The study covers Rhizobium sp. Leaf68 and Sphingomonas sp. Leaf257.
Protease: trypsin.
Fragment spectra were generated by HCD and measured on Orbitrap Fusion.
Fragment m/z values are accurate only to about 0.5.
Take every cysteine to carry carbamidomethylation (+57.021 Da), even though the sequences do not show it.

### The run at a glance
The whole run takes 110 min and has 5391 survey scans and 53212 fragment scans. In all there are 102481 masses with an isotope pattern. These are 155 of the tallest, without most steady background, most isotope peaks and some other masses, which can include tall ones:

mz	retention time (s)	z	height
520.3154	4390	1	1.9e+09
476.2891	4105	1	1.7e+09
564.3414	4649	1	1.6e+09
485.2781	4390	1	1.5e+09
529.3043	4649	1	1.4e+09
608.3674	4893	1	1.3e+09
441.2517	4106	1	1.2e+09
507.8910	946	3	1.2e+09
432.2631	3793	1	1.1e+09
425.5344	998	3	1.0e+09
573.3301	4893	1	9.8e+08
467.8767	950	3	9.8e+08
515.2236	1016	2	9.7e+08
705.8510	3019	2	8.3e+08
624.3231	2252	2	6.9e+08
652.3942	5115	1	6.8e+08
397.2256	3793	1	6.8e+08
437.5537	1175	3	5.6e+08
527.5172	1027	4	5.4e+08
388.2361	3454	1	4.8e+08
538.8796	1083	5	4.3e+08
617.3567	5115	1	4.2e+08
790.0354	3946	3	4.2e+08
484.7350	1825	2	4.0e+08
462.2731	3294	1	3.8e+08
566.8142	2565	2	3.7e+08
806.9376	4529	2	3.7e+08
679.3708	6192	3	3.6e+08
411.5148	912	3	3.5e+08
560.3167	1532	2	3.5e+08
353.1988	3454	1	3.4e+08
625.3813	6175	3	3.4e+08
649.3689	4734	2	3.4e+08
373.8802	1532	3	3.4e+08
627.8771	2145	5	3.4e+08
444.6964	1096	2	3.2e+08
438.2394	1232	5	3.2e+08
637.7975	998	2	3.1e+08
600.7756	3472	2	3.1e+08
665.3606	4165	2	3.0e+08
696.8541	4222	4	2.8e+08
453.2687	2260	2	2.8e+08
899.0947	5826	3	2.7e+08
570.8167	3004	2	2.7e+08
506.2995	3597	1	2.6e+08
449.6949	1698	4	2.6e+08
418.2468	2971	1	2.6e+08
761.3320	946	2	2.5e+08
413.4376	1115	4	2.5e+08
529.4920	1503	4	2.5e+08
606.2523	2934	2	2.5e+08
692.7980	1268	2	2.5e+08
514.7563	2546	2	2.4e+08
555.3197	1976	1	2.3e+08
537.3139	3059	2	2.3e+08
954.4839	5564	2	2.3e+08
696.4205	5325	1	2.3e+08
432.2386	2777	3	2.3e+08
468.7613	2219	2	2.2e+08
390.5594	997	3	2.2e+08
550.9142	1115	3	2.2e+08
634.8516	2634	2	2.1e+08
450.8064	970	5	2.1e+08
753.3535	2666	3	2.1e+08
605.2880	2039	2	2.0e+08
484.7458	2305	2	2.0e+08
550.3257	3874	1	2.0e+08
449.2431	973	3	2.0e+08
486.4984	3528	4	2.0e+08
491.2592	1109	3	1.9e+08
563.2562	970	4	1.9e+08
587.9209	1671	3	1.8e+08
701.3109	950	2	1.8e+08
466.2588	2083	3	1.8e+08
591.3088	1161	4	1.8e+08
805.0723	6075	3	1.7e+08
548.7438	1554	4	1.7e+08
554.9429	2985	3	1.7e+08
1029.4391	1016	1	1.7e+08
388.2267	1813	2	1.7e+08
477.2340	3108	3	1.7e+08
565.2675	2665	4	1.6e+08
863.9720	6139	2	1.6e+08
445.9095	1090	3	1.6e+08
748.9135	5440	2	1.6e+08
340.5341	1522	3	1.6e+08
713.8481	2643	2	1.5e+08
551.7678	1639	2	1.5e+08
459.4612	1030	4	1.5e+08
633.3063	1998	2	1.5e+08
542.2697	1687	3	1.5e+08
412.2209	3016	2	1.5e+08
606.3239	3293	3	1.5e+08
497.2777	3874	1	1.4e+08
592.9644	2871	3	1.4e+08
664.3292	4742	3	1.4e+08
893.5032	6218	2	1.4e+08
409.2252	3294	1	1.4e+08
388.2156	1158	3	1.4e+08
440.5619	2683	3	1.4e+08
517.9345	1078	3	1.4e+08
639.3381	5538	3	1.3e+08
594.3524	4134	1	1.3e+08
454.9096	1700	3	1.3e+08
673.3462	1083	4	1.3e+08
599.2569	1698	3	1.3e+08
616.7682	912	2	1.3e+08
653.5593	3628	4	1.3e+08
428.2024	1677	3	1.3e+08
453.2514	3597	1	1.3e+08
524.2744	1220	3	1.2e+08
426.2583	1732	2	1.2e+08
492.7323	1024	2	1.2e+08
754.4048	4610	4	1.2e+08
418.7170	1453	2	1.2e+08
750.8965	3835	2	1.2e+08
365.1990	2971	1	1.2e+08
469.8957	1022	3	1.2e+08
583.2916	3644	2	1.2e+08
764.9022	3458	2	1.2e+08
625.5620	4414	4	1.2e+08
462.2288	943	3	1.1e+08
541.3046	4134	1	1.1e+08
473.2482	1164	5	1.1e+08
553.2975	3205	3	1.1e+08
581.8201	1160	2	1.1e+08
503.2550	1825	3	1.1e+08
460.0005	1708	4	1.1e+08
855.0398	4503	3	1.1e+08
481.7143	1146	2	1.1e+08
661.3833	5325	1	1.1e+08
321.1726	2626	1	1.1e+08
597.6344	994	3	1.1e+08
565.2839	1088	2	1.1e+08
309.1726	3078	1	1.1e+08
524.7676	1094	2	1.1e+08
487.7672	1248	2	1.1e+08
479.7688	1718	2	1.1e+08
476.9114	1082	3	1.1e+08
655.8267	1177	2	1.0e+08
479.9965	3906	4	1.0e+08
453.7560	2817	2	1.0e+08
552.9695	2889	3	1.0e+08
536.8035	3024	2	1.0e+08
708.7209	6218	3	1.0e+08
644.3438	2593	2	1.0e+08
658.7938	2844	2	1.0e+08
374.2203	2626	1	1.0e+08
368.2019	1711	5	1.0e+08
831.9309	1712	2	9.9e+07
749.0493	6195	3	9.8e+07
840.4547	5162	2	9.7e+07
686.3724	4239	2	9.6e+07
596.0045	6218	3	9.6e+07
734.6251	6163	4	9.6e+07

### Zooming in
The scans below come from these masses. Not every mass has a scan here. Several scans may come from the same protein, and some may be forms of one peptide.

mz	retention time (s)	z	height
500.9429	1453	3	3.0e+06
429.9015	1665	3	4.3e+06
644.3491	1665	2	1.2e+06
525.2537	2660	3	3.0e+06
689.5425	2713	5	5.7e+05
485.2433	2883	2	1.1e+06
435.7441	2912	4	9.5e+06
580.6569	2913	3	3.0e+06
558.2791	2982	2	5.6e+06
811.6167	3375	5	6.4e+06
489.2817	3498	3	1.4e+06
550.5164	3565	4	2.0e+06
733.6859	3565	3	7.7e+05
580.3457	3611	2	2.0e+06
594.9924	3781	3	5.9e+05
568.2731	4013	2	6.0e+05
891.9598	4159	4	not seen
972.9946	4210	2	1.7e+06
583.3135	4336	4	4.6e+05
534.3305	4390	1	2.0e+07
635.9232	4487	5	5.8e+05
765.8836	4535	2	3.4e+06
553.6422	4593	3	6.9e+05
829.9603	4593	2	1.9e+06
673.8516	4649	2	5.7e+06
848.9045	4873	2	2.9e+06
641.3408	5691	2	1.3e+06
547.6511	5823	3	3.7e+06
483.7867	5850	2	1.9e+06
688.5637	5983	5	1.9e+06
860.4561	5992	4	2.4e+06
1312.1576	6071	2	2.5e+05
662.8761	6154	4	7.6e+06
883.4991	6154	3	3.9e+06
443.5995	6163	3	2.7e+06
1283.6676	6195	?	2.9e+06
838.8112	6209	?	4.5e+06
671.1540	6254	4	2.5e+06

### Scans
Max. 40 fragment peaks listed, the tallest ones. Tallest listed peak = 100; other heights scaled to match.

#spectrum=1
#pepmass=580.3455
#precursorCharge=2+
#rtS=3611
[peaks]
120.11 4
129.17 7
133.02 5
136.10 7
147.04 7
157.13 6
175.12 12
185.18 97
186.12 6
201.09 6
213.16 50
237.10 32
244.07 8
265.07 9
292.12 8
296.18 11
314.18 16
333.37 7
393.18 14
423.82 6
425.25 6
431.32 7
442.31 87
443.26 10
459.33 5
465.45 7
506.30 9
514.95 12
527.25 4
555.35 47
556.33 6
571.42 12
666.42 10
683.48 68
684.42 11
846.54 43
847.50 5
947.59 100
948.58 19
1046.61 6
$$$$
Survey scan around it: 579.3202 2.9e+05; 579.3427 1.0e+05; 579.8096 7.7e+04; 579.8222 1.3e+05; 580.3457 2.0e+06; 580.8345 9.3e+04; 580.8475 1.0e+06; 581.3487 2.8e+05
Proposed sequence: IVTYQLPVAR
Certainty: 99%
Source protein: Glutathione S-transferase (N4G62_12350, A0ABU5LSA7, Sphingomonas sanguinis)
Explained peaks:
y_1: 175.12
y_4: 442.31
y_5: 555.35
y_6: 683.48
y_7: 846.54
y_7++: 423.82
y_8: 947.59
y_9: 1046.61
b_2: 213.16
b_3: 314.18
y_1-H2O: 157.13
y_4-NH3: 425.25
y_6-NH3: 666.42
y_8-H2O++: 465.45
y_9-H2O++: 514.95
b_3-H2O: 296.18
b_4-H2O: 459.33
a_2: 185.18
precursor-H2O++: 571.42
imm. Y: 136.10
y_4 M+1: 443.26
y_5 M+1: 556.33
y_6 M+1: 684.42
y_7 M+1: 847.50
y_8 M+1: 948.58

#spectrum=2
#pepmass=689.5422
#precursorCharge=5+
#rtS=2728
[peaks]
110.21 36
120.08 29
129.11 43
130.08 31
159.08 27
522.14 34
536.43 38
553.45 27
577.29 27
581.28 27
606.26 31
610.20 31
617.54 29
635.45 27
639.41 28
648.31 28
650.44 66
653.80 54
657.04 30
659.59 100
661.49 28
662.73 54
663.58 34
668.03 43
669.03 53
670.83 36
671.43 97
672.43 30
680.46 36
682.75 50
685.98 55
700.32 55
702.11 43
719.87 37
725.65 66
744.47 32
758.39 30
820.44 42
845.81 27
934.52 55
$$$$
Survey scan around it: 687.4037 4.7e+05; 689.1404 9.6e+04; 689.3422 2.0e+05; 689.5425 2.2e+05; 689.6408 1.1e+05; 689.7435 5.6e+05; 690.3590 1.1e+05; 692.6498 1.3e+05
Proposed sequence: WATHGGPTTNNAHPHATDHVAVVHNGIIENFK via the M+1 peak
Certainty: 85%
Could also be: none of these (confidence 15%)
Source protein: Glutamine--fructose-6-phosphate aminotransferase [isomerizing] (glmS, A0ABU5LKS3, Sphingomonas sanguinis)
Explained peaks:
y_5: 650.44
y_7: 820.44
y_8: 934.52
y_9++: 536.43
y_11++: 635.45
y_18+++: 668.03
y_19+++: 700.32
y_23+++: 845.81
b_5: 553.45
b_6: 610.20
b_21+++: 725.65
y_1-H2O: 129.11
precursor-H2O^5: 685.98
imm. H: 110.21
imm. F: 120.08
imm. W: 159.08

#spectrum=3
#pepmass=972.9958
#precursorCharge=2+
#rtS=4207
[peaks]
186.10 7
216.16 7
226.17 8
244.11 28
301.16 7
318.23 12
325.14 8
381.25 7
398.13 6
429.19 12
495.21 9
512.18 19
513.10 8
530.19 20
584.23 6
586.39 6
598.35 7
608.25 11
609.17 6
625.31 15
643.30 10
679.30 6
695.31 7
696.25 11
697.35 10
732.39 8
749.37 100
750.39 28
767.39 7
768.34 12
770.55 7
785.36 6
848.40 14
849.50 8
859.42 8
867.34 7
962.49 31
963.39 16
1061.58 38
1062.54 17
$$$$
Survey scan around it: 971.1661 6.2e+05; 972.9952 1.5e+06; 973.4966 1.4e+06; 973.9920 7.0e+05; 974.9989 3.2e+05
Proposed sequence: [+43.0058]-AEGQTIAAVVNVPTSSMAR
Certainty: 70%
Could also be: none of these (confidence 30%)
Source protein: a variant or close relative of Glutamine--fructose-6-phosphate aminotransferase [isomerizing] (glmS, A0ABU5LKS3, Sphingomonas sanguinis), if the peptide is right
Explained peaks:
y_7: 749.37
y_8: 848.40
y_9: 962.49
y_10: 1061.58
b_2: 244.11
b_3: 301.16
b_4: 429.19
b_5: 530.19
b_6: 643.30
b_8: 785.36
y_7-NH3: 732.39
b_2-H2O: 226.17
b_5-H2O: 512.18
b_6-H2O: 625.31
b_7-H2O: 696.25
b_8-H2O: 767.39
b_8-NH3: 768.34
b_9-NH3: 867.34
a_2: 216.16
y_7 M+1: 750.39
y_8 M+1: 849.50
y_9 M+1: 963.39
y_10 M+1: 1062.54

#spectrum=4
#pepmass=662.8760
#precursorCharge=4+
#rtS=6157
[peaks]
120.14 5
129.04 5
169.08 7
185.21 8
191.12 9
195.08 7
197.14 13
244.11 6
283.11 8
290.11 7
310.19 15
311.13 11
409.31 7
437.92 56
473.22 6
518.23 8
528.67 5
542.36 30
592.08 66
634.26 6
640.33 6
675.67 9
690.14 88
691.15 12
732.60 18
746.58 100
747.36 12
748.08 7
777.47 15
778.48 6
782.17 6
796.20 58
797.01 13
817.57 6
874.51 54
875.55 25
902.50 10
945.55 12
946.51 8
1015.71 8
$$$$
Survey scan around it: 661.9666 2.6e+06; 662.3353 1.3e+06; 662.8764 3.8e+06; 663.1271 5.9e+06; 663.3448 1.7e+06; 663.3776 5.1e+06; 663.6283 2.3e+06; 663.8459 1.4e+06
Proposed sequence: HGPIALIDEHVPVIVIAPSGPLFEK
Certainty: 99%
Source protein: a variant or close relative of Glutamine--fructose-6-phosphate aminotransferase [isomerizing] (glmS, A0ABU5LKS3, Sphingomonas sanguinis)
Explained peaks:
y_7: 777.47
y_8: 874.51
y_8++: 437.92
y_9: 945.55
y_9++: 473.22
b_2: 195.08
b_8: 817.57
b_8++: 409.31
b_10++: 542.36
b_11++: 592.08
b_12++: 640.33
b_13++: 690.14
b_14++: 746.58
b_15++: 796.20
y_1-H2O: 129.04
imm. F: 120.14
y_7 M+1: 778.48
y_8 M+1: 875.55

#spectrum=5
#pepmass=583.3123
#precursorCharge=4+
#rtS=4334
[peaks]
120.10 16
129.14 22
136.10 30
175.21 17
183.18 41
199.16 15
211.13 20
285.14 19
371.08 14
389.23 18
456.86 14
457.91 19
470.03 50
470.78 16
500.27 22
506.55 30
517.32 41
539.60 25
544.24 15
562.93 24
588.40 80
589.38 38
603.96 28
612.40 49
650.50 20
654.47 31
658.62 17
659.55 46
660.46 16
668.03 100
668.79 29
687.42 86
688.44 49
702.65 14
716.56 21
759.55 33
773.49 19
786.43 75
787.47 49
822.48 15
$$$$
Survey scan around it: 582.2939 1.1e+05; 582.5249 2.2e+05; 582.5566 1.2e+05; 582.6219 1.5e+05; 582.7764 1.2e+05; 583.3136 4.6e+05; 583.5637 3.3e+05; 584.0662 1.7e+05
Proposed sequence: HFMQKEIYEQPIVVAQTLR
Certainty: 99%
Source protein: Glutamine--fructose-6-phosphate aminotransferase [isomerizing] (glmS, A0ABU5LKS3, Sphingomonas sanguinis)
Explained peaks:
y_1: 175.21
y_3: 389.23
y_4: 517.32
y_5: 588.40
y_6: 687.42
y_7: 786.43
y_10++: 562.93
b_2: 285.14
b_4: 544.24
b_7++: 457.91
b_8++: 539.60
b_9++: 603.96
b_10++: 668.03
b_11++: 716.56
b_13++: 822.48
y_4-NH3: 500.27
imm. F: 120.10
imm. Y: 136.10
y_5 M+1: 589.38
y_6 M+1: 688.44
y_7 M+1: 787.47

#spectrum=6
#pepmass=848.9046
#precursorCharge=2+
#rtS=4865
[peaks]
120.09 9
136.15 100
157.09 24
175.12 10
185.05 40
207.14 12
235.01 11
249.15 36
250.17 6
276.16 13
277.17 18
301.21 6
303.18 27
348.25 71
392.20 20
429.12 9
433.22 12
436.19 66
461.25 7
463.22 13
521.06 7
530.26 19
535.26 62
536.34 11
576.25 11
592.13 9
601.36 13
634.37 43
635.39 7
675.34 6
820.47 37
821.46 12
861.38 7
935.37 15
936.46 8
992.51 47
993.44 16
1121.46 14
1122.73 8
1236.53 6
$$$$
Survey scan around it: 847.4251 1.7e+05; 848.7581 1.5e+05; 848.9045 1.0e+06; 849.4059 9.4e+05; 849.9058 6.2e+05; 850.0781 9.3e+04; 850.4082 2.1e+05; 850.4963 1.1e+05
Proposed sequence: IAYLDEGDWVVCTR
Certainty: 99%
Source protein: Glutamine--fructose-6-phosphate aminotransferase [isomerizing] (glmS, A0ABU5LKS3, Sphingomonas sanguinis)
Explained peaks:
y_1: 175.12
y_2: 276.16
y_3: 436.19
y_4: 535.26
y_5: 634.37
y_6: 820.47
y_7: 935.37
y_8: 992.51
y_9: 1121.46
y_10: 1236.53
y_11++: 675.34
b_2: 185.05
b_3: 348.25
b_4: 461.25
b_5: 576.25
a_4: 433.22
a_2 or y_1-H2O: 157.09
imm. Y: 136.15
y_4 M+1: 536.34
y_5 M+1: 635.39
y_6 M+1: 821.46
y_7 M+1: 936.46
y_8 M+1: 993.44

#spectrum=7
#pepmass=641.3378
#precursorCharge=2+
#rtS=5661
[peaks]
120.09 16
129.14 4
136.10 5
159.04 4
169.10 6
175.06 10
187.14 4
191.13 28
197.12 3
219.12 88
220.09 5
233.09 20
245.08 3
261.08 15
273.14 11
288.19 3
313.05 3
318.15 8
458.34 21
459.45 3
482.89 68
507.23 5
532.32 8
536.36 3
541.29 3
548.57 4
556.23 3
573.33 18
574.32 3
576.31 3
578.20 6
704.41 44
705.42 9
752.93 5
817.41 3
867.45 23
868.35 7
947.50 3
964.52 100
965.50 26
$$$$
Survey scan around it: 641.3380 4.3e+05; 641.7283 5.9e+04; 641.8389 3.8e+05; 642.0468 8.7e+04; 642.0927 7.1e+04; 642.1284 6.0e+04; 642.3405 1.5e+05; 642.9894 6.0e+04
Proposed sequence: FAVPYMDAVLR
Certainty: 99%
Source protein: Glutathione S-transferase (N4G62_12350, A0ABU5LSA7, Sphingomonas sanguinis)
Explained peaks:
y_1: 175.06
y_2: 288.19
y_4: 458.34
y_5: 573.33
y_6: 704.41
y_7: 867.45
y_8: 964.52
y_8++: 482.89
y_9++: 532.32
b_2: 219.12
b_3: 318.15
b_5: 578.20
y_5-NH3: 556.23
y_8-NH3: 947.50
a_2: 191.13
imm. Y: 136.10
y_4 M+1: 459.45
y_5 M+1: 574.32
y_6 M+1: 705.42
y_7 M+1: 868.35
y_8 M+1: 965.50

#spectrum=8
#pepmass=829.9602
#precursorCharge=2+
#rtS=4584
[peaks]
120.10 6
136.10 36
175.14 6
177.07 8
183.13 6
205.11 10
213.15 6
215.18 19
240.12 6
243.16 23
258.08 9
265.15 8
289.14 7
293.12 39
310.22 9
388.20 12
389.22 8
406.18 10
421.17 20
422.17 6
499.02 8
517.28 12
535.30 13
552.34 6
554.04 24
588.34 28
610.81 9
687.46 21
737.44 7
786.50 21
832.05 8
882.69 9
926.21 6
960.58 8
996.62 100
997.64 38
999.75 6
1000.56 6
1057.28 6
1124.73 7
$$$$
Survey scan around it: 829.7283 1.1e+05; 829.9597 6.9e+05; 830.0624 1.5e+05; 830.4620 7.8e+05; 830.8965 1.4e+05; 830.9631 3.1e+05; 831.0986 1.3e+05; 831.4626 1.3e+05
Against scan 5, this peptide measures about 671.31 Da lighter. Shared peaks include that scan's y_1, y_3, y_4, y_5, y_6 and y_7.
Proposed sequence: EIYEQPIVVAQTLR
Certainty: 99%
Source protein: Glutamine--fructose-6-phosphate aminotransferase [isomerizing] (glmS, A0ABU5LKS3, Sphingomonas sanguinis)
Explained peaks:
y_1: 175.14
y_3: 389.22
y_4: 517.28
y_5: 588.34
y_6: 687.46
y_7: 786.50
y_9: 996.62
y_9++: 499.02
b_2: 243.16
b_3: 406.18
b_4: 535.30
y_10-H2O++: 554.04
b_3-H2O: 388.20
a_2: 215.18
imm. Y: 136.10
y_9 M+1: 997.64

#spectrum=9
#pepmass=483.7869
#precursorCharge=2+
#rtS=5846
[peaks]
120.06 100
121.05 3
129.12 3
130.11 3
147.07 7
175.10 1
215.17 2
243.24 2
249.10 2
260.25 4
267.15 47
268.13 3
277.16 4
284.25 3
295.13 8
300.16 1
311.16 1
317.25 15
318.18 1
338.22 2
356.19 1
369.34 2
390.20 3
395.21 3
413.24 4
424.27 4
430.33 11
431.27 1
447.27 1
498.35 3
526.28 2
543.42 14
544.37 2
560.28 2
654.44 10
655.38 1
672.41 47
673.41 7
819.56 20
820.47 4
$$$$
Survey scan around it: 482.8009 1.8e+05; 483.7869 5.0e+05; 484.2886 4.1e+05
Proposed sequence: FFELLGLK
Certainty: 99%
Source protein: Aldoketomutase (N4G62_02495, A0ABU5LMD4, Sphingomonas sanguinis)
Explained peaks:
y_1: 147.07
y_2: 260.25
y_3: 317.25
y_4: 430.33
y_5: 543.42
y_6: 672.41
y_7: 819.56
b_2: 295.13
b_3: 424.27
b_7: 820.47
y_1-H2O: 129.12
y_2-NH3: 243.24
y_4-NH3: 413.24
y_6-H2O: 654.44
b_2-H2O: 277.16
a_2: 267.15
y_4 M+1: 431.27
y_5 M+1: 544.37
y_6 M+1: 673.41

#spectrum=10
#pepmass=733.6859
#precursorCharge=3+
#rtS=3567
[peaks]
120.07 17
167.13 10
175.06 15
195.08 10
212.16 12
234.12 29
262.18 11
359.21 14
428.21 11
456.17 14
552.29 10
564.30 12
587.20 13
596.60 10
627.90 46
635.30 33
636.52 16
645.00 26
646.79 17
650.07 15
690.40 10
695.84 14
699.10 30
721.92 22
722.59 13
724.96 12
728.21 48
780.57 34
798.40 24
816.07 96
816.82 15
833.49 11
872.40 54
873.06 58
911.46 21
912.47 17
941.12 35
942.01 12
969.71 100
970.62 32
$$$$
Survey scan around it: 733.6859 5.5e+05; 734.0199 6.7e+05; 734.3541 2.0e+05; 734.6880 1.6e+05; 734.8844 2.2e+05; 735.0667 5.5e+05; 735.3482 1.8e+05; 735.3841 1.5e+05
Proposed sequence: NFGHLAYRVDDIYATCQR
Certainty: 99%
Source protein: Aldoketomutase (N4G62_02495, A0ABU5LMD4, Sphingomonas sanguinis)
Explained peaks:
y_1: 175.06
y_4: 564.30
y_5: 635.30
y_6: 798.40
y_7: 911.46
y_11++: 699.10
y_12++: 780.57
y_13++: 816.07
y_14++: 872.40
y_15++: 941.12
y_15+++: 627.90
y_16++: 969.71
y_16+++: 646.79
y_17+++: 695.84
b_2: 262.18
b_4: 456.17
b_10++: 587.20
b_11++: 645.00
b_5-NH3: 552.29
a_2: 234.12
a_4: 428.21
imm. F: 120.07

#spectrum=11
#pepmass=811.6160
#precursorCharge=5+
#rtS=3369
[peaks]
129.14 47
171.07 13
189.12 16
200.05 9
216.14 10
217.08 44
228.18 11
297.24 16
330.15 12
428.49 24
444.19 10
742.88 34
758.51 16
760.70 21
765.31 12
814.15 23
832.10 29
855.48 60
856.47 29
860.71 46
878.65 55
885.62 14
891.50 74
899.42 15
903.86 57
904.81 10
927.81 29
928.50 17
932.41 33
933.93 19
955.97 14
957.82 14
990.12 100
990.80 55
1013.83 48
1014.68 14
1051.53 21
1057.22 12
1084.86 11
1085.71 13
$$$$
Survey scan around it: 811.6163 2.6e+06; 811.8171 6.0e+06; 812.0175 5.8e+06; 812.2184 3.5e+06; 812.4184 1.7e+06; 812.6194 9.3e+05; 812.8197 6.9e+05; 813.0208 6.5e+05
Proposed sequence: unknown

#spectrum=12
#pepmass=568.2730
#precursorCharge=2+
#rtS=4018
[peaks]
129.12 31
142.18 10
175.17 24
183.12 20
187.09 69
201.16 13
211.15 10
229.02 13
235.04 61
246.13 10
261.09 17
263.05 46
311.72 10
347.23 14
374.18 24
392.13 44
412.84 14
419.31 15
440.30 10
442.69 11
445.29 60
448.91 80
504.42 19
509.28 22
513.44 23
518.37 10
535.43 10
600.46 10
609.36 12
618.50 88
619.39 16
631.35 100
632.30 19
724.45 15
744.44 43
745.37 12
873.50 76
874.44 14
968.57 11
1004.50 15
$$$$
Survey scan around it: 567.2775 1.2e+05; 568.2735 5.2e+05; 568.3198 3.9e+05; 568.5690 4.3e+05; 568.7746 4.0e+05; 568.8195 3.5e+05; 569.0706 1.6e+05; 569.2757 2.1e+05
Proposed sequence: MMELWAQAR
Certainty: 99%
Source protein: Glutathione S-transferase (N4G62_12350, A0ABU5LSA7, Sphingomonas sanguinis)
Explained peaks:
y_1: 175.17
y_2: 246.13
y_4: 445.29
y_5: 631.35
y_6: 744.44
y_7: 873.50
y_8: 1004.50
b_2: 263.05
b_3: 392.13
a_2: 235.04
y_3 or b_3-H2O: 374.18
y_5 M+1: 632.30
y_6 M+1: 745.37
y_7 M+1: 874.44

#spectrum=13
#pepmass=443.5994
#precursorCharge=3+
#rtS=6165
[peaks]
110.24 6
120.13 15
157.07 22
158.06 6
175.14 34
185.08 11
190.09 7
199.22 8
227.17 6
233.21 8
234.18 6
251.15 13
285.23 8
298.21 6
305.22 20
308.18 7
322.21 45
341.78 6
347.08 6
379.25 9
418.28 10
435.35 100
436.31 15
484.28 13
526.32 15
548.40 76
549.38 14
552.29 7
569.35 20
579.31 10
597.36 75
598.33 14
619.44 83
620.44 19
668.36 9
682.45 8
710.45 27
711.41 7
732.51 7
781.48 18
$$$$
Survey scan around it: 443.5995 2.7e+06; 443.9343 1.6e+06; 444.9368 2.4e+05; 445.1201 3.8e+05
Proposed sequence: LHGAFALAILFR
Certainty: 99%
Source protein: Glutamine--fructose-6-phosphate aminotransferase [isomerizing] (glmS, A0ABU5LKS3, Sphingomonas sanguinis)
Explained peaks:
y_1: 175.14
y_2: 322.21
y_3: 435.35
y_4: 548.40
y_5: 619.44
y_6: 732.51
b_2: 251.15
b_3: 308.18
b_4: 379.25
b_4++: 190.09
b_5: 526.32
b_6: 597.36
b_7: 710.45
b_8: 781.48
y_1-H2O: 157.07
y_2-NH3: 305.22
y_3-NH3: 418.28
b_2-H2O: 233.21
b_6-H2O: 579.31
imm. H: 110.24
imm. F: 120.13
y_3 M+1: 436.31
y_4 M+1: 549.38
b_6 M+1: 598.33
y_5 M+1: 620.44
b_7 M+1: 711.41

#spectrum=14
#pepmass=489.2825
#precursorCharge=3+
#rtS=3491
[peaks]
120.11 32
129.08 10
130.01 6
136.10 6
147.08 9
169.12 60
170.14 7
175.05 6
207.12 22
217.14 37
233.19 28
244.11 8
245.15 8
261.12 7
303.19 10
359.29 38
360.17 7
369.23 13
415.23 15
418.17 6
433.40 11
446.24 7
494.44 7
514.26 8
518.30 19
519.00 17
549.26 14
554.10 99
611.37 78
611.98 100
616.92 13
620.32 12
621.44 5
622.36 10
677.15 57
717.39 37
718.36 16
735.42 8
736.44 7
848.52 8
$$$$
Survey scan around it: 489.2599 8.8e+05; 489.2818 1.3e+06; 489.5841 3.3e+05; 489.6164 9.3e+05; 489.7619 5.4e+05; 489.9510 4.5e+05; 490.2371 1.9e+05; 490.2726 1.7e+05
Proposed sequence: LMDAGIIINRPPR
Certainty: 99%
Source protein: Aldoketomutase (N4G62_02495, A0ABU5LMD4, Sphingomonas sanguinis)
Explained peaks:
y_1: 175.05
y_3: 369.23
y_7++: 433.40
y_9++: 518.30
y_10++: 554.10
y_11++: 611.37
y_12++: 677.15
b_2: 245.15
b_10++: 549.26
y_5-NH3: 622.36
y_6-NH3: 735.42
y_7-NH3: 848.52
a_2: 217.14

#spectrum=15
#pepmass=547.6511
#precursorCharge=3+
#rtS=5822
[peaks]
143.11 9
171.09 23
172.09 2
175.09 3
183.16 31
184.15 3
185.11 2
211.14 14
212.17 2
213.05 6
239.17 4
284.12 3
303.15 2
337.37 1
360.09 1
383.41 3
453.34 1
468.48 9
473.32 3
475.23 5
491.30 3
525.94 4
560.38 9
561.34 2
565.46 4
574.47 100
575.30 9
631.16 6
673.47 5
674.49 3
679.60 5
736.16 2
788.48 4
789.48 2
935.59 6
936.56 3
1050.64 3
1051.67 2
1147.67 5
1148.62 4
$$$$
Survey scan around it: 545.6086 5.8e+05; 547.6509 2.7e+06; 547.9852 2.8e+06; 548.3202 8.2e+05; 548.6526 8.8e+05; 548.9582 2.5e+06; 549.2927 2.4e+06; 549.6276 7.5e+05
Proposed sequence: VALPIPDFDLSGIKR
Certainty: 99%
Source protein: Glutamine--fructose-6-phosphate aminotransferase [isomerizing] (glmS, A0ABU5LKS3, Sphingomonas sanguinis)
Explained peaks:
y_1: 175.09
y_4: 473.32
y_5: 560.38
y_6: 673.47
y_7: 788.48
y_8: 935.59
y_8++: 468.48
y_9: 1050.64
y_9++: 525.94
y_10: 1147.67
y_10++: 574.47
y_10+++: 383.41
y_11++: 631.16
y_12++: 679.60
y_13+++: 491.30
b_2: 171.09
b_3: 284.12
y_10-H2O++: 565.46
a_2: 143.11
y_5 M+1: 561.34
y_6 M+1: 674.49
y_7 M+1: 789.48
y_8 M+1: 936.56
y_9 M+1: 1051.67
y_10 M+1: 1148.62

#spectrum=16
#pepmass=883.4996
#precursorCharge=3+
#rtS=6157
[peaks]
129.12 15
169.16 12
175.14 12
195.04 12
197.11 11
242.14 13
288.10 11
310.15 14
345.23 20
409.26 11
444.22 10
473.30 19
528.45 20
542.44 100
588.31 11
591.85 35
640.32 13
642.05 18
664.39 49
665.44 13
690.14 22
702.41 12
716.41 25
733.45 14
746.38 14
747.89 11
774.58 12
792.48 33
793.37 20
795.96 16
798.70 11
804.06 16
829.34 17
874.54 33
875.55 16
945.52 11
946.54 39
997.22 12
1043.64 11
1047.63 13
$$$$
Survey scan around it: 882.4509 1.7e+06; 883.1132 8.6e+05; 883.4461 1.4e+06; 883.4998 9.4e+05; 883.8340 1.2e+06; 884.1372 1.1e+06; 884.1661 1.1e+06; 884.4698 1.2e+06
Same neutral mass as scan 4, at another charge and at about the same time. The peaks in common include that scan's b_11++, b_12++, b_13++, b_14++, b_15++, y_8, y_9 and y_9++.
Proposed sequence: HGPIALIDEHVPVIVIAPSGPLFEK
Certainty: 99%
Source protein: a variant or close relative of Glutamine--fructose-6-phosphate aminotransferase [isomerizing] (glmS, A0ABU5LKS3, Sphingomonas sanguinis)
Explained peaks:
y_8: 874.54
y_9: 945.52
y_9++: 473.30
b_2: 195.04
b_7: 702.41
b_8++: 409.26
b_9: 946.54
b_10++: 542.44
b_11++: 591.85
b_12++: 640.32
b_13++: 690.14
b_14++: 746.38
b_15++: 795.96
y_1-H2O: 129.12
y_15-H2O++: 774.58
y_8 M+1: 875.55

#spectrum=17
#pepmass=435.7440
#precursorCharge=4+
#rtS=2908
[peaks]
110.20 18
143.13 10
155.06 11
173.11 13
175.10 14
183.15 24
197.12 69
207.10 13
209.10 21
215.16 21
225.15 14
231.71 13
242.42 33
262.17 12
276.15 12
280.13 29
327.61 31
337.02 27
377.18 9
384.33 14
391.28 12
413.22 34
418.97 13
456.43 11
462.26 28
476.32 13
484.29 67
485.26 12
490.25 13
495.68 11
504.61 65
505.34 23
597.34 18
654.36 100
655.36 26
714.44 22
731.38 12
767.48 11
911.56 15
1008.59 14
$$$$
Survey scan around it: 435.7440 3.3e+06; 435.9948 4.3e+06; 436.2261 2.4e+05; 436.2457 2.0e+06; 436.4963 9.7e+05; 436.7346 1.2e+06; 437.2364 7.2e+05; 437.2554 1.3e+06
Proposed sequence: ELAAHPLPGSIGIAHTR
Certainty: 99%
Source protein: Glutamine--fructose-6-phosphate aminotransferase [isomerizing] (glmS, A0ABU5LKS3, Sphingomonas sanguinis)
Explained peaks:
y_1: 175.10
y_2: 276.15
y_3: 413.22
y_3++: 207.10
y_4: 484.29
y_5: 597.34
y_6: 654.36
y_6++: 327.61
y_7: 767.48
y_7++: 384.33
y_9: 911.56
y_9++: 456.43
y_10: 1008.59
y_10++: 504.61
y_10+++: 337.02
y_14+++: 476.32
y_8-H2O++: 418.97
b_2-H2O: 225.15
a_2: 215.16
imm. H: 110.20
y_4 M+1: 485.26
y_6 M+1: 655.36

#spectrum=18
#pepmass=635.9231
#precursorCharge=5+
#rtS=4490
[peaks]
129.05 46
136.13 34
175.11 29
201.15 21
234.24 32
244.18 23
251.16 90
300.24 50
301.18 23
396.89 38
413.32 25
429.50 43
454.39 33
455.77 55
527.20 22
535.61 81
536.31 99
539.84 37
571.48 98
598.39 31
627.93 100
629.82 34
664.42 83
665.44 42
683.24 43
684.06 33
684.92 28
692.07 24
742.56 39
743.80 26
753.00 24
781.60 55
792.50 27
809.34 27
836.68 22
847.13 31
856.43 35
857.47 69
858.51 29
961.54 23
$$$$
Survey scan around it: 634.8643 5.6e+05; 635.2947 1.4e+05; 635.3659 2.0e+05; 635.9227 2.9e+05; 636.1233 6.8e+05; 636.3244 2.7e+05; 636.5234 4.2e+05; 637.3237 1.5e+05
Proposed sequence: SPVSEADRTQALETPGFGKVFTDHM[+15.9949]VLAR
Certainty: 30%
Could also be: none of these (confidence 70%)
Source protein: Branched-chain-amino-acid aminotransferase (DLJ82_1352, A0A2Z4YC77, Rhizobium leguminosarum), if the peptide is right
Explained peaks:
y_1: 175.11
y_6: 742.56
y_7: 857.47
y_7++: 429.50
y_16+++: 598.39
b_6: 571.48
b_10++: 536.31
y_7 M+1: 858.51

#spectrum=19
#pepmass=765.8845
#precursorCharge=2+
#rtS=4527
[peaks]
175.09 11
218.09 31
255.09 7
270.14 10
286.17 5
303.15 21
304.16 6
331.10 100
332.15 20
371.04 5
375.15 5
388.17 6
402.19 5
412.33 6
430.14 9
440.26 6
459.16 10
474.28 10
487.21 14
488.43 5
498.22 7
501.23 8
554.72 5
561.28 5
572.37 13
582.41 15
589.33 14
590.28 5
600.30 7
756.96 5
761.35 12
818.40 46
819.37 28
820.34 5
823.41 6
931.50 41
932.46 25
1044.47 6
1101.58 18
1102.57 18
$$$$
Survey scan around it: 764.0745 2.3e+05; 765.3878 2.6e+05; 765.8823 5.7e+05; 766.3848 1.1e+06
Proposed sequence: CGIVGILGGDDVAER
Certainty: 99%
Source protein: Glutamine--fructose-6-phosphate aminotransferase [isomerizing] (glmS, A0ABU5LKS3, Sphingomonas sanguinis)
Explained peaks:
y_1: 175.09
y_2: 304.16
y_3: 375.15
y_4: 474.28
y_5: 589.33
y_7: 761.35
y_8: 818.40
y_9: 931.50
y_10: 1044.47
y_11: 1101.58
b_2: 218.09
b_3: 331.10
b_4: 430.14
b_5: 487.21
b_6: 600.30
y_2-H2O: 286.17
b_4-H2O: 412.33
b_6-H2O: 582.41
a_3: 303.15
a_4: 402.19
a_5: 459.16
a_6: 572.37
precursor-H2O++: 756.96
y_5 M+1: 590.28
y_8 M+1: 819.37
y_9 M+1: 932.46

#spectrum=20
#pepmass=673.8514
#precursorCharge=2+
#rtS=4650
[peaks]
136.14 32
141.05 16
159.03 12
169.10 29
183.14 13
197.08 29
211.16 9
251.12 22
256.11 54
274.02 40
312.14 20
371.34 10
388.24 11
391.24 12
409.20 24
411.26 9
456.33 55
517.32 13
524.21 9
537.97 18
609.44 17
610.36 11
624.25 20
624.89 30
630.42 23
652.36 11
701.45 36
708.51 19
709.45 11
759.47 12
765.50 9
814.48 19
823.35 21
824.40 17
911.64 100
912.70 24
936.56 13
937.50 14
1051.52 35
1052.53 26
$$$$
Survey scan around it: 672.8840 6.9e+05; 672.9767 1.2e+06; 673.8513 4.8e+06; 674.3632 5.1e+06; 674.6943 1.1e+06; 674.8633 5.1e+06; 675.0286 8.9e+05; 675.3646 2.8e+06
Proposed sequence: VPVDLDVASEFR
Certainty: 99%
Source protein: Glutamine--fructose-6-phosphate aminotransferase [isomerizing] (glmS, A0ABU5LKS3, Sphingomonas sanguinis)
Explained peaks:
y_5: 609.44
y_6: 708.51
y_7: 823.35
y_8: 936.56
y_9: 1051.52
y_11++: 624.25
b_2: 197.08
b_4: 411.26
b_5: 524.21
a_2: 169.10
y_6 M+1: 709.45
y_9 M+1: 1052.53

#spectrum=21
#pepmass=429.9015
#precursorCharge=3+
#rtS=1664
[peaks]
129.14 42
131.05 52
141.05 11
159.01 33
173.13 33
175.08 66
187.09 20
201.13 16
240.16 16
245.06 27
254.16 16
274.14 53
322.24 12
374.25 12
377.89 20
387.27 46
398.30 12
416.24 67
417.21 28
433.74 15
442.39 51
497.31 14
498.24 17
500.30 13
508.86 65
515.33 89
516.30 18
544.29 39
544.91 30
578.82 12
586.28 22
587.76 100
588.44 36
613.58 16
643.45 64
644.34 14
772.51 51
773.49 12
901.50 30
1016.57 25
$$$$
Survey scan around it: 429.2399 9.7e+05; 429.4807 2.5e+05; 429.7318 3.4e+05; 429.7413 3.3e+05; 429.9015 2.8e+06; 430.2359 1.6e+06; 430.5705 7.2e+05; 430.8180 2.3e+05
Proposed sequence: LSADEEKQIVR
Certainty: 99%
Source protein: Glutamine--fructose-6-phosphate aminotransferase [isomerizing] (glmS, A0ABU5LKS3, Sphingomonas sanguinis)
Explained peaks:
y_1: 175.08
y_2: 274.14
y_4: 515.33
y_5: 643.45
y_5++: 322.24
y_6: 772.51
y_8: 1016.57
y_8++: 508.86
y_9++: 544.29
y_10++: 587.76
b_2: 201.13
y_4-H2O: 497.31
y_6-H2O++: 377.89
y_10-H2O++: 578.82
b_3-H2O: 254.16
a_2: 173.13
b_8-H2O++ or y_7-H2O++: 442.39
b_5-H2O or y_4-NH3: 498.24
y_7 or b_8: 901.50
y_5 M+1: 644.34

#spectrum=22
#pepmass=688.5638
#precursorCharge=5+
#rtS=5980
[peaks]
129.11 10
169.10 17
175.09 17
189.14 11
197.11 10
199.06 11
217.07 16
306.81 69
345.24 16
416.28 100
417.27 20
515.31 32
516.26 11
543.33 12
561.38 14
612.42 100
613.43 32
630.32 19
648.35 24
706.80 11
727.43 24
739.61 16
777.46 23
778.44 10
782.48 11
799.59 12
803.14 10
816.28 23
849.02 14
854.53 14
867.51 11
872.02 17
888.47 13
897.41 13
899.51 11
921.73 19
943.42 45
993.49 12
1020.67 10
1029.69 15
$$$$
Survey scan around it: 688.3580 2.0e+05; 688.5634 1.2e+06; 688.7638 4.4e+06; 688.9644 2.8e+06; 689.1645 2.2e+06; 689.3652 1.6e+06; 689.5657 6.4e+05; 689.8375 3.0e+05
Proposed sequence: GRVFTSETDTEVVAHLVSEKVEQGLDPVAAVR
Certainty: 99%
Source protein: Glutamine--fructose-6-phosphate aminotransferase [isomerizing] (glmS, A0ABU5LKS3, Sphingomonas sanguinis)
Explained peaks:
y_1: 175.09
y_3: 345.24
y_4: 416.28
y_5: 515.31
y_6: 612.42
y_6++: 306.81
y_7: 727.43
y_9: 897.41
y_16++: 849.02
y_21+++: 739.61
y_22+++: 782.48
y_23+++: 816.28
y_24+++: 854.53
y_25+++: 888.47
b_5: 561.38
b_6: 648.35
b_7: 777.46
b_9: 993.49
b_16++: 872.02
b_17++: 921.73
b_19++: 1029.69
b_26+++: 943.42
b_2-NH3: 197.11
b_5-H2O: 543.33
b_6-H2O: 630.32
b_19-H2O++: 1020.67
y_4 M+1: 417.27
y_5 M+1: 516.26
y_6 M+1: 613.43
b_7 M+1: 778.44

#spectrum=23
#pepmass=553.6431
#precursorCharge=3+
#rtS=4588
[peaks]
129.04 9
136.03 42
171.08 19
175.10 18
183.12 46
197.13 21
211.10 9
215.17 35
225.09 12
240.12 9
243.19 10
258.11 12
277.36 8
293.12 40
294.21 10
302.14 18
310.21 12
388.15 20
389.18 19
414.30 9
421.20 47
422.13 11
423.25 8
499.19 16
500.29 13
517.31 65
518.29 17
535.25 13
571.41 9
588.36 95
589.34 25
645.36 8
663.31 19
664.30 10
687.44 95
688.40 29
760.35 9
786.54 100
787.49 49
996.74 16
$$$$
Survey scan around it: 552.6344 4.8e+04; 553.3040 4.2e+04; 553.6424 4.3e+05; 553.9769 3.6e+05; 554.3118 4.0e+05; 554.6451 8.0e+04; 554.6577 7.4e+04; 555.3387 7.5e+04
The same neutral mass as scan 8, at another charge and at about the same time. The peaks in common include that scan's b_2, b_4, y_1, y_4, y_5, y_6, y_7 and y_9.
Proposed sequence: EIYEQPIVVAQTLR
Certainty: 99%
Source protein: Glutamine--fructose-6-phosphate aminotransferase [isomerizing] (glmS, A0ABU5LKS3, Sphingomonas sanguinis)
Explained peaks:
y_1: 175.10
y_4: 517.31
y_5: 588.36
y_6: 687.44
y_7: 786.54
y_9: 996.74
b_2: 243.19
b_4: 535.25
b_5: 663.31
b_6: 760.35
b_2-H2O: 225.09
b_3-H2O: 388.15
b_5-H2O: 645.36
a_2: 215.17
y_9++ or y_4-H2O: 499.19
imm. Y: 136.03
y_4 M+1: 518.29
y_5 M+1: 589.34
b_5 M+1: 664.30
y_6 M+1: 688.40
y_7 M+1: 787.49

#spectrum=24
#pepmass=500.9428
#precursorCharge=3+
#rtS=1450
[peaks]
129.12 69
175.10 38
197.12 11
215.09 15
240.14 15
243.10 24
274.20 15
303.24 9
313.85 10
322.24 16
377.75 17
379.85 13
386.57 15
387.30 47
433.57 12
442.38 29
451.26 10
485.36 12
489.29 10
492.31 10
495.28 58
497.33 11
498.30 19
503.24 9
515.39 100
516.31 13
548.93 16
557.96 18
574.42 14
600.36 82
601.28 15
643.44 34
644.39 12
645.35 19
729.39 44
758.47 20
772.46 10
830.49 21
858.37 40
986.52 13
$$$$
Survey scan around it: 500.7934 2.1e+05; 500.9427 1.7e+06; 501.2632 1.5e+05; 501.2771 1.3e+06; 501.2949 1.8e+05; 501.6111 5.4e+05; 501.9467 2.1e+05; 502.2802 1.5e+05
Relative to scan 21, the neutral mass is about 213.12 Da heavier. Shared peaks include that scan's y_1, y_2, y_4, y_5, y_5++ and y_6.
Proposed sequence: GRLSADEEKQIVR
Certainty: 99%
Source protein: Glutamine--fructose-6-phosphate aminotransferase [isomerizing] (glmS, A0ABU5LKS3, Sphingomonas sanguinis)
Explained peaks:
y_1: 175.10
y_2: 274.20
y_3: 387.30
y_4: 515.39
y_5: 643.44
y_5++: 322.24
y_6: 772.46
y_7++: 451.26
b_5++: 243.10
b_6: 600.36
b_7: 729.39
b_8: 858.37
b_9: 986.52
b_10++: 557.96
y_4-H2O: 497.33
y_4-NH3: 498.30
y_6-H2O++: 377.75
y_7-H2O++: 442.38
b_2-NH3: 197.12
b_10-H2O++: 548.93
precursor-H2O+++: 495.28
y_4 M+1: 516.31
b_6 M+1: 601.28

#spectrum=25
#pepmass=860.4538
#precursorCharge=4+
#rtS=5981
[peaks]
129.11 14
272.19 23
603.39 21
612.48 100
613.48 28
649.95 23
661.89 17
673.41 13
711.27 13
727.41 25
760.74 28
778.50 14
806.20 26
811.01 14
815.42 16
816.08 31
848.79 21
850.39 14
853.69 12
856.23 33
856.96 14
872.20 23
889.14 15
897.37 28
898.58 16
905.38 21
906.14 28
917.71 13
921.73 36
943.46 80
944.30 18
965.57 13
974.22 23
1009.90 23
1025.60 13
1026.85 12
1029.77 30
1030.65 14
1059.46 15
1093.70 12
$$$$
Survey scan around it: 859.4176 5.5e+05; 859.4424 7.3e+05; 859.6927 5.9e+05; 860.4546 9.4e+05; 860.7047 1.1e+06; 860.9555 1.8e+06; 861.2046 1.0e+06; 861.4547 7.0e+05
Same neutral mass as scan 22, in a different charge state and at about the same time. Recurring here: scan 22's b_16++, b_17++, b_19++, b_26+++, y_6, y_7 and y_9.
Proposed sequence: GRVFTSETDTEVVAHLVSEKVEQGLDPVAAVR
Certainty: 90%
Source protein: Glutamine--fructose-6-phosphate aminotransferase [isomerizing] (glmS, A0ABU5LKS3, Sphingomonas sanguinis)
Explained peaks:
y_6: 612.48
y_7: 727.41
y_9: 897.37
y_10: 1025.60
y_17++: 905.38
y_18++: 974.22
y_18+++: 649.95
y_19++: 1009.90
y_20++: 1059.46
b_12++: 661.89
b_13++: 711.27
b_15++: 815.42
b_16++: 872.20
b_17++: 921.73
b_19++: 1029.77
b_20++: 1093.70
b_26+++: 943.46
precursor-H2O++++: 856.23
y_6 M+1: 613.48

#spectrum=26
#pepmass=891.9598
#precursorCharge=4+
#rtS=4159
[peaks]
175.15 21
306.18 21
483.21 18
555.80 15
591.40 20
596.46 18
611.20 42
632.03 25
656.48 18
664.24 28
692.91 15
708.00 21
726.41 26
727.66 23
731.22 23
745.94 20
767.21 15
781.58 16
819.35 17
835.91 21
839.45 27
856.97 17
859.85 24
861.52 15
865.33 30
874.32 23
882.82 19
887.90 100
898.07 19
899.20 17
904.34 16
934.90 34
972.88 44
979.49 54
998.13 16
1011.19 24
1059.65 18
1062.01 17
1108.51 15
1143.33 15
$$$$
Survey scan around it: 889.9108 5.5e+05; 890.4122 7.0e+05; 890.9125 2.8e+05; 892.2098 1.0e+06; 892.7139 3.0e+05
Proposed sequence: EGAQVYDRDNNPVDRPVTLSGVTGALIDKGNHR via the M+1 peak
Certainty: 85%
Could also be: none of these (confidence 15%)
Source protein: Glutamine--fructose-6-phosphate aminotransferase [isomerizing] (glmS, A0ABU5LKS3, Sphingomonas sanguinis)
Explained peaks:
y_1: 175.15
y_4: 483.21
y_5: 611.20
y_5++: 306.18
y_6: 726.41
y_7: 839.45
y_11++: 591.40
y_26+++: 934.90
y_27+++: 972.88
b_19-NH3++ or b_19-H2O++: 1062.01

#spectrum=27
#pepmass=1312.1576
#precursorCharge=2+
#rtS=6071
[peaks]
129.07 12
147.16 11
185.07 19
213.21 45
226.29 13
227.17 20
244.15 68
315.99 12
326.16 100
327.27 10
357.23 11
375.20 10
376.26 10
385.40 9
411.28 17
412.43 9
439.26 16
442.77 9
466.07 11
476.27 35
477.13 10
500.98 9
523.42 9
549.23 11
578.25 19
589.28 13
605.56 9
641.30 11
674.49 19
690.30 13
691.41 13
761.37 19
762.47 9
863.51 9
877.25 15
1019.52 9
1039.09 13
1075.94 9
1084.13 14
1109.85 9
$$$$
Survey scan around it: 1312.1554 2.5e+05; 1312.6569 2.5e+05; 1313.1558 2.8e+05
Proposed sequence: VILISDYDGIEAAGDGCIATITMPK
Certainty: 90%
Source protein: Glutamine--fructose-6-phosphate aminotransferase [isomerizing] (glmS, A0ABU5LKS3, Sphingomonas sanguinis)
Explained peaks:
y_1: 147.16
y_2: 244.15
y_3: 375.20
y_4: 476.27
y_5: 589.28
y_6: 690.30
y_7: 761.37
b_2: 213.21
b_3: 326.16
b_4: 439.26
b_6: 641.30
y_1-H2O: 129.07
y_2-NH3: 227.17
y_3-H2O: 357.23
y_21-H2O++: 1084.13
a_2: 185.07
a_4: 411.28
y_4 M+1: 477.13
y_7 M+1: 762.47

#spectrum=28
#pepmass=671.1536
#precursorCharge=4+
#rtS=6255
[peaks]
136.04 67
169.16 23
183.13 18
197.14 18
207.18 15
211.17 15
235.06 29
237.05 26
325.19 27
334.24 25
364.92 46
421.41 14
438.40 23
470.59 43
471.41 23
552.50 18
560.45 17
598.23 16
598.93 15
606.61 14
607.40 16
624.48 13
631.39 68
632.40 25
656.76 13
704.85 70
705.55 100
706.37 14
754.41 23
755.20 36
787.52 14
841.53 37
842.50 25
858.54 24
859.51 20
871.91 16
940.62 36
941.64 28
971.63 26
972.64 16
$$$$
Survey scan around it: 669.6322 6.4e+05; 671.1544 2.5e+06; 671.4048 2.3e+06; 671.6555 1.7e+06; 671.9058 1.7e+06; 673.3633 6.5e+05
Proposed sequence: VHPLIAPIVYAVPVQLLAYHVAVAK
Certainty: 70%
Could also be: VHPLIAPLVYAVPVQLLAYHVAVAK (confidence 25%)
Source protein: Glutamine--fructose-6-phosphate aminotransferase [isomerizing] (glmS, A0ABU5LKS3, Sphingomonas sanguinis)
Explained peaks under the best match:
y_6: 624.48
y_7: 787.52
y_8: 858.54
y_9: 971.63
y_12++: 656.76
y_13++: 704.85
y_13+++: 470.59
y_14++: 754.41
y_16++: 871.91
b_2: 237.05
b_3: 334.24
b_5: 560.45
b_6: 631.39
b_7++: 364.92
b_8: 841.53
b_8++: 421.41
b_9: 940.62
b_10++: 552.50
imm. Y: 136.04
b_6 M+1: 632.40
b_8 M+1: 842.50
y_9 M+1: 972.64

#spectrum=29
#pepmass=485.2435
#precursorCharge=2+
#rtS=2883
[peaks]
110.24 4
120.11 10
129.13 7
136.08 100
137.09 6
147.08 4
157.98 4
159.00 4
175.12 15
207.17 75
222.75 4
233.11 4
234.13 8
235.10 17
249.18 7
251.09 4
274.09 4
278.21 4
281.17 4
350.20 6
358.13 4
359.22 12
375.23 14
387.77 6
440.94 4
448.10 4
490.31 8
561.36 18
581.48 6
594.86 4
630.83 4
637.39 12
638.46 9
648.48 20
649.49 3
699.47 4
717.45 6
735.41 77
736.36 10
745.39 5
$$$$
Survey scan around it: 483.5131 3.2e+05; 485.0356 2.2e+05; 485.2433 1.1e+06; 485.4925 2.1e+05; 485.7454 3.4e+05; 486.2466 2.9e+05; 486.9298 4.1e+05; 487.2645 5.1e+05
Proposed sequence: AYSSWSLR
Certainty: 99%
Source protein: Glutathione S-transferase (N4G62_12350, A0ABU5LSA7, Sphingomonas sanguinis)
Explained peaks:
y_1: 175.12
y_3: 375.23
y_4: 561.36
y_4++: 281.17
y_5: 648.48
y_6: 735.41
b_2: 235.10
y_3-NH3: 358.13
y_6-H2O: 717.45
y_6-H2O++: 359.22
a_2: 207.17
imm. Y: 136.08
imm. W: 159.00
y_5 M+1: 649.49
y_6 M+1: 736.36

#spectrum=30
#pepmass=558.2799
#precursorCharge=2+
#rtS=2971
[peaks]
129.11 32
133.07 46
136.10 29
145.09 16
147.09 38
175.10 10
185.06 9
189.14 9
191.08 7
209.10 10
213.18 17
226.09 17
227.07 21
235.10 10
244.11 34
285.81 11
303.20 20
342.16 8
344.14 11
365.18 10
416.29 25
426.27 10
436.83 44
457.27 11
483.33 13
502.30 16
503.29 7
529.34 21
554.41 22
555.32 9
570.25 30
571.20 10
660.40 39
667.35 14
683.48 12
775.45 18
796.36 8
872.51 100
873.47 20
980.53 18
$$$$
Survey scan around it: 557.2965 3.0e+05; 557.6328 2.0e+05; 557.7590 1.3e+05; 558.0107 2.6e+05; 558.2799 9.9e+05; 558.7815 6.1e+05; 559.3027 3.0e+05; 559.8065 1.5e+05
Proposed sequence: DQPDMLIGAR
Certainty: 99%
Source protein: Glutamine--fructose-6-phosphate aminotransferase [isomerizing] (glmS, A0ABU5LKS3, Sphingomonas sanguinis)
Explained peaks:
y_1: 175.10
y_3: 303.20
y_4: 416.29
y_5: 529.34
y_6: 660.40
y_7: 775.45
y_8: 872.51
y_8++: 436.83
b_2: 244.11
b_2-H2O: 226.09
b_2-NH3: 227.07
b_5-NH3: 570.25
b_7-NH3: 796.36
b_5-NH3 M+1: 571.20
y_8 M+1: 873.47

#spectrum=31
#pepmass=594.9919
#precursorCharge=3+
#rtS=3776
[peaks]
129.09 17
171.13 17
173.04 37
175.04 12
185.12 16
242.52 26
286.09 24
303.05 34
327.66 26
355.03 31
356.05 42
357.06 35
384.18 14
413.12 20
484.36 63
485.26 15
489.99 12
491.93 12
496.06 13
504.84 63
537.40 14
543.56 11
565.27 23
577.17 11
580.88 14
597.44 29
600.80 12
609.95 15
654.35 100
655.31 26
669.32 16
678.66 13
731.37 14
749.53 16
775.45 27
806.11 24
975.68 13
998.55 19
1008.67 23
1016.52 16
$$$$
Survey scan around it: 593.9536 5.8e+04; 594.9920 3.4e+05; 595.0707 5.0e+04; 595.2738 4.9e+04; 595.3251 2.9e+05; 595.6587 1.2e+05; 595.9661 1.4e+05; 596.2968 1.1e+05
Relative to scan 17, this peptide measures about 43.01 Da heavier. The peaks in common include scan 17's y_3, y_4, y_5, y_6, y_6++, y_7++, y_10 and y_10++.
Proposed sequence: [+43.0058]-ELAAHPLPGSIGIAHTR
Certainty: 90%
Source protein: Glutamine--fructose-6-phosphate aminotransferase [isomerizing] (glmS, A0ABU5LKS3, Sphingomonas sanguinis)
Explained peaks:
y_1: 175.04
y_3: 413.12
y_4: 484.36
y_5: 597.44
y_6: 654.35
y_6++: 327.66
y_7++: 384.18
y_10: 1008.67
y_10++: 504.84
y_12++: 609.95
y_13++: 678.66
y_15++: 749.53
y_16++: 806.11
b_1: 173.04
b_2: 286.09
b_5: 565.27
b_7: 775.45
b_10: 1016.52
y_12-H2O++: 600.80
b_10-H2O: 998.55
y_4 M+1: 485.26
y_6 M+1: 655.31

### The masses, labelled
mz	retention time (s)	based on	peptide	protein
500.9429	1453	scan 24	GRLSADEEKQIVR	glmS
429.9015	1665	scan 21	LSADEEKQIVR	glmS
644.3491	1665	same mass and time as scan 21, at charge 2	LSADEEKQIVR	glmS
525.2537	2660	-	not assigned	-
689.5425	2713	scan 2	WATHGGPTTNNAHPHATDHVAVVHNGIIENFK via the M+1 peak	glmS
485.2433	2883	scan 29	AYSSWSLR	Glutathione S-transferase (A0ABU5LSA7)
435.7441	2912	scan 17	ELAAHPLPGSIGIAHTR	glmS
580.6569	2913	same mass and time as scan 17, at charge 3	ELAAHPLPGSIGIAHTR	glmS
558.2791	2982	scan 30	DQPDMLIGAR	glmS
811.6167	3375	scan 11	not assigned	-
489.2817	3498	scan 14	LMDAGIIINRPPR	Aldoketomutase (A0ABU5LMD4)
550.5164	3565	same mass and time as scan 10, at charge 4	NFGHLAYRVDDIYATCQR	Aldoketomutase (A0ABU5LMD4)
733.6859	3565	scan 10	NFGHLAYRVDDIYATCQR	Aldoketomutase (A0ABU5LMD4)
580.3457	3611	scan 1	IVTYQLPVAR	Glutathione S-transferase (A0ABU5LSA7)
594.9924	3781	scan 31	[+43.0058]-ELAAHPLPGSIGIAHTR	glmS
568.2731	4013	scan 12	MMELWAQAR	Glutathione S-transferase (A0ABU5LSA7)
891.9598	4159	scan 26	EGAQVYDRDNNPVDRPVTLSGVTGALIDKGNHR via the M+1 peak	glmS
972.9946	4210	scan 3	[+43.0058]-AEGQTIAAVVNVPTSSMAR (uncertain)	a variant or close relative of glmS, if the peptide is right
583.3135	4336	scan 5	HFMQKEIYEQPIVVAQTLR	glmS
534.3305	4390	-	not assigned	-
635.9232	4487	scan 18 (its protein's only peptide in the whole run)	SPVSEADRTQALETPGFGKVFTDHM[+15.9949]VLAR (only a guess)	Branched-chain-amino-acid aminotransferase (A0A2Z4YC77), if the peptide is right (rests on one peptide)
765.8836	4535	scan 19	CGIVGILGGDDVAER	glmS
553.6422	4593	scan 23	EIYEQPIVVAQTLR	glmS
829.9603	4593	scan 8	EIYEQPIVVAQTLR	glmS
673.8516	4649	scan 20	VPVDLDVASEFR	glmS
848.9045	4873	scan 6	IAYLDEGDWVVCTR	glmS
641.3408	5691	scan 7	FAVPYMDAVLR	Glutathione S-transferase (A0ABU5LSA7)
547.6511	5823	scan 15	VALPIPDFDLSGIKR	glmS
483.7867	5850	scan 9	FFELLGLK	Aldoketomutase (A0ABU5LMD4)
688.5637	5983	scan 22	GRVFTSETDTEVVAHLVSEKVEQGLDPVAAVR	glmS
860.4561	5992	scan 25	GRVFTSETDTEVVAHLVSEKVEQGLDPVAAVR	glmS
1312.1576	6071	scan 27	VILISDYDGIEAAGDGCIATITMPK	glmS
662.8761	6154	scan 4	HGPIALIDEHVPVIVIAPSGPLFEK	a variant or close relative of glmS
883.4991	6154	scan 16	HGPIALIDEHVPVIVIAPSGPLFEK	a variant or close relative of glmS
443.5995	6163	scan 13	LHGAFALAILFR	glmS
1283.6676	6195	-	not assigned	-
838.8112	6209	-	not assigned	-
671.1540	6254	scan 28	VHPLIAPIVYAVPVQLLAYHVAVAK (I or L uncertain)	glmS

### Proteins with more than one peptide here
- Scans 1, 7, 12 and 29: 4 peptides of Glutathione S-transferase (N4G62_12350, A0ABU5LSA7, Sphingomonas sanguinis). These scans cover residues 9-16, 138-146 and 174-194 of its 220 residues.
- Scans 2, 4, 5, 6, 8, 13, 15, 16, 17, 19, 20, 21, 22, 23, 24, 25, 26, 27, 28, 30 and 31: 17 peptides of Glutamine--fructose-6-phosphate aminotransferase [isomerizing] (glmS, A0ABU5LKS3, Sphingomonas sanguinis) or of its close relatives. Scan 3 may belong here too.
- Scans 9, 10 and 14: 3 peptides of Aldoketomutase (N4G62_02495, A0ABU5LMD4, Sphingomonas sanguinis). These scans cover residues 19-26 and 70-100 of its 138 residues.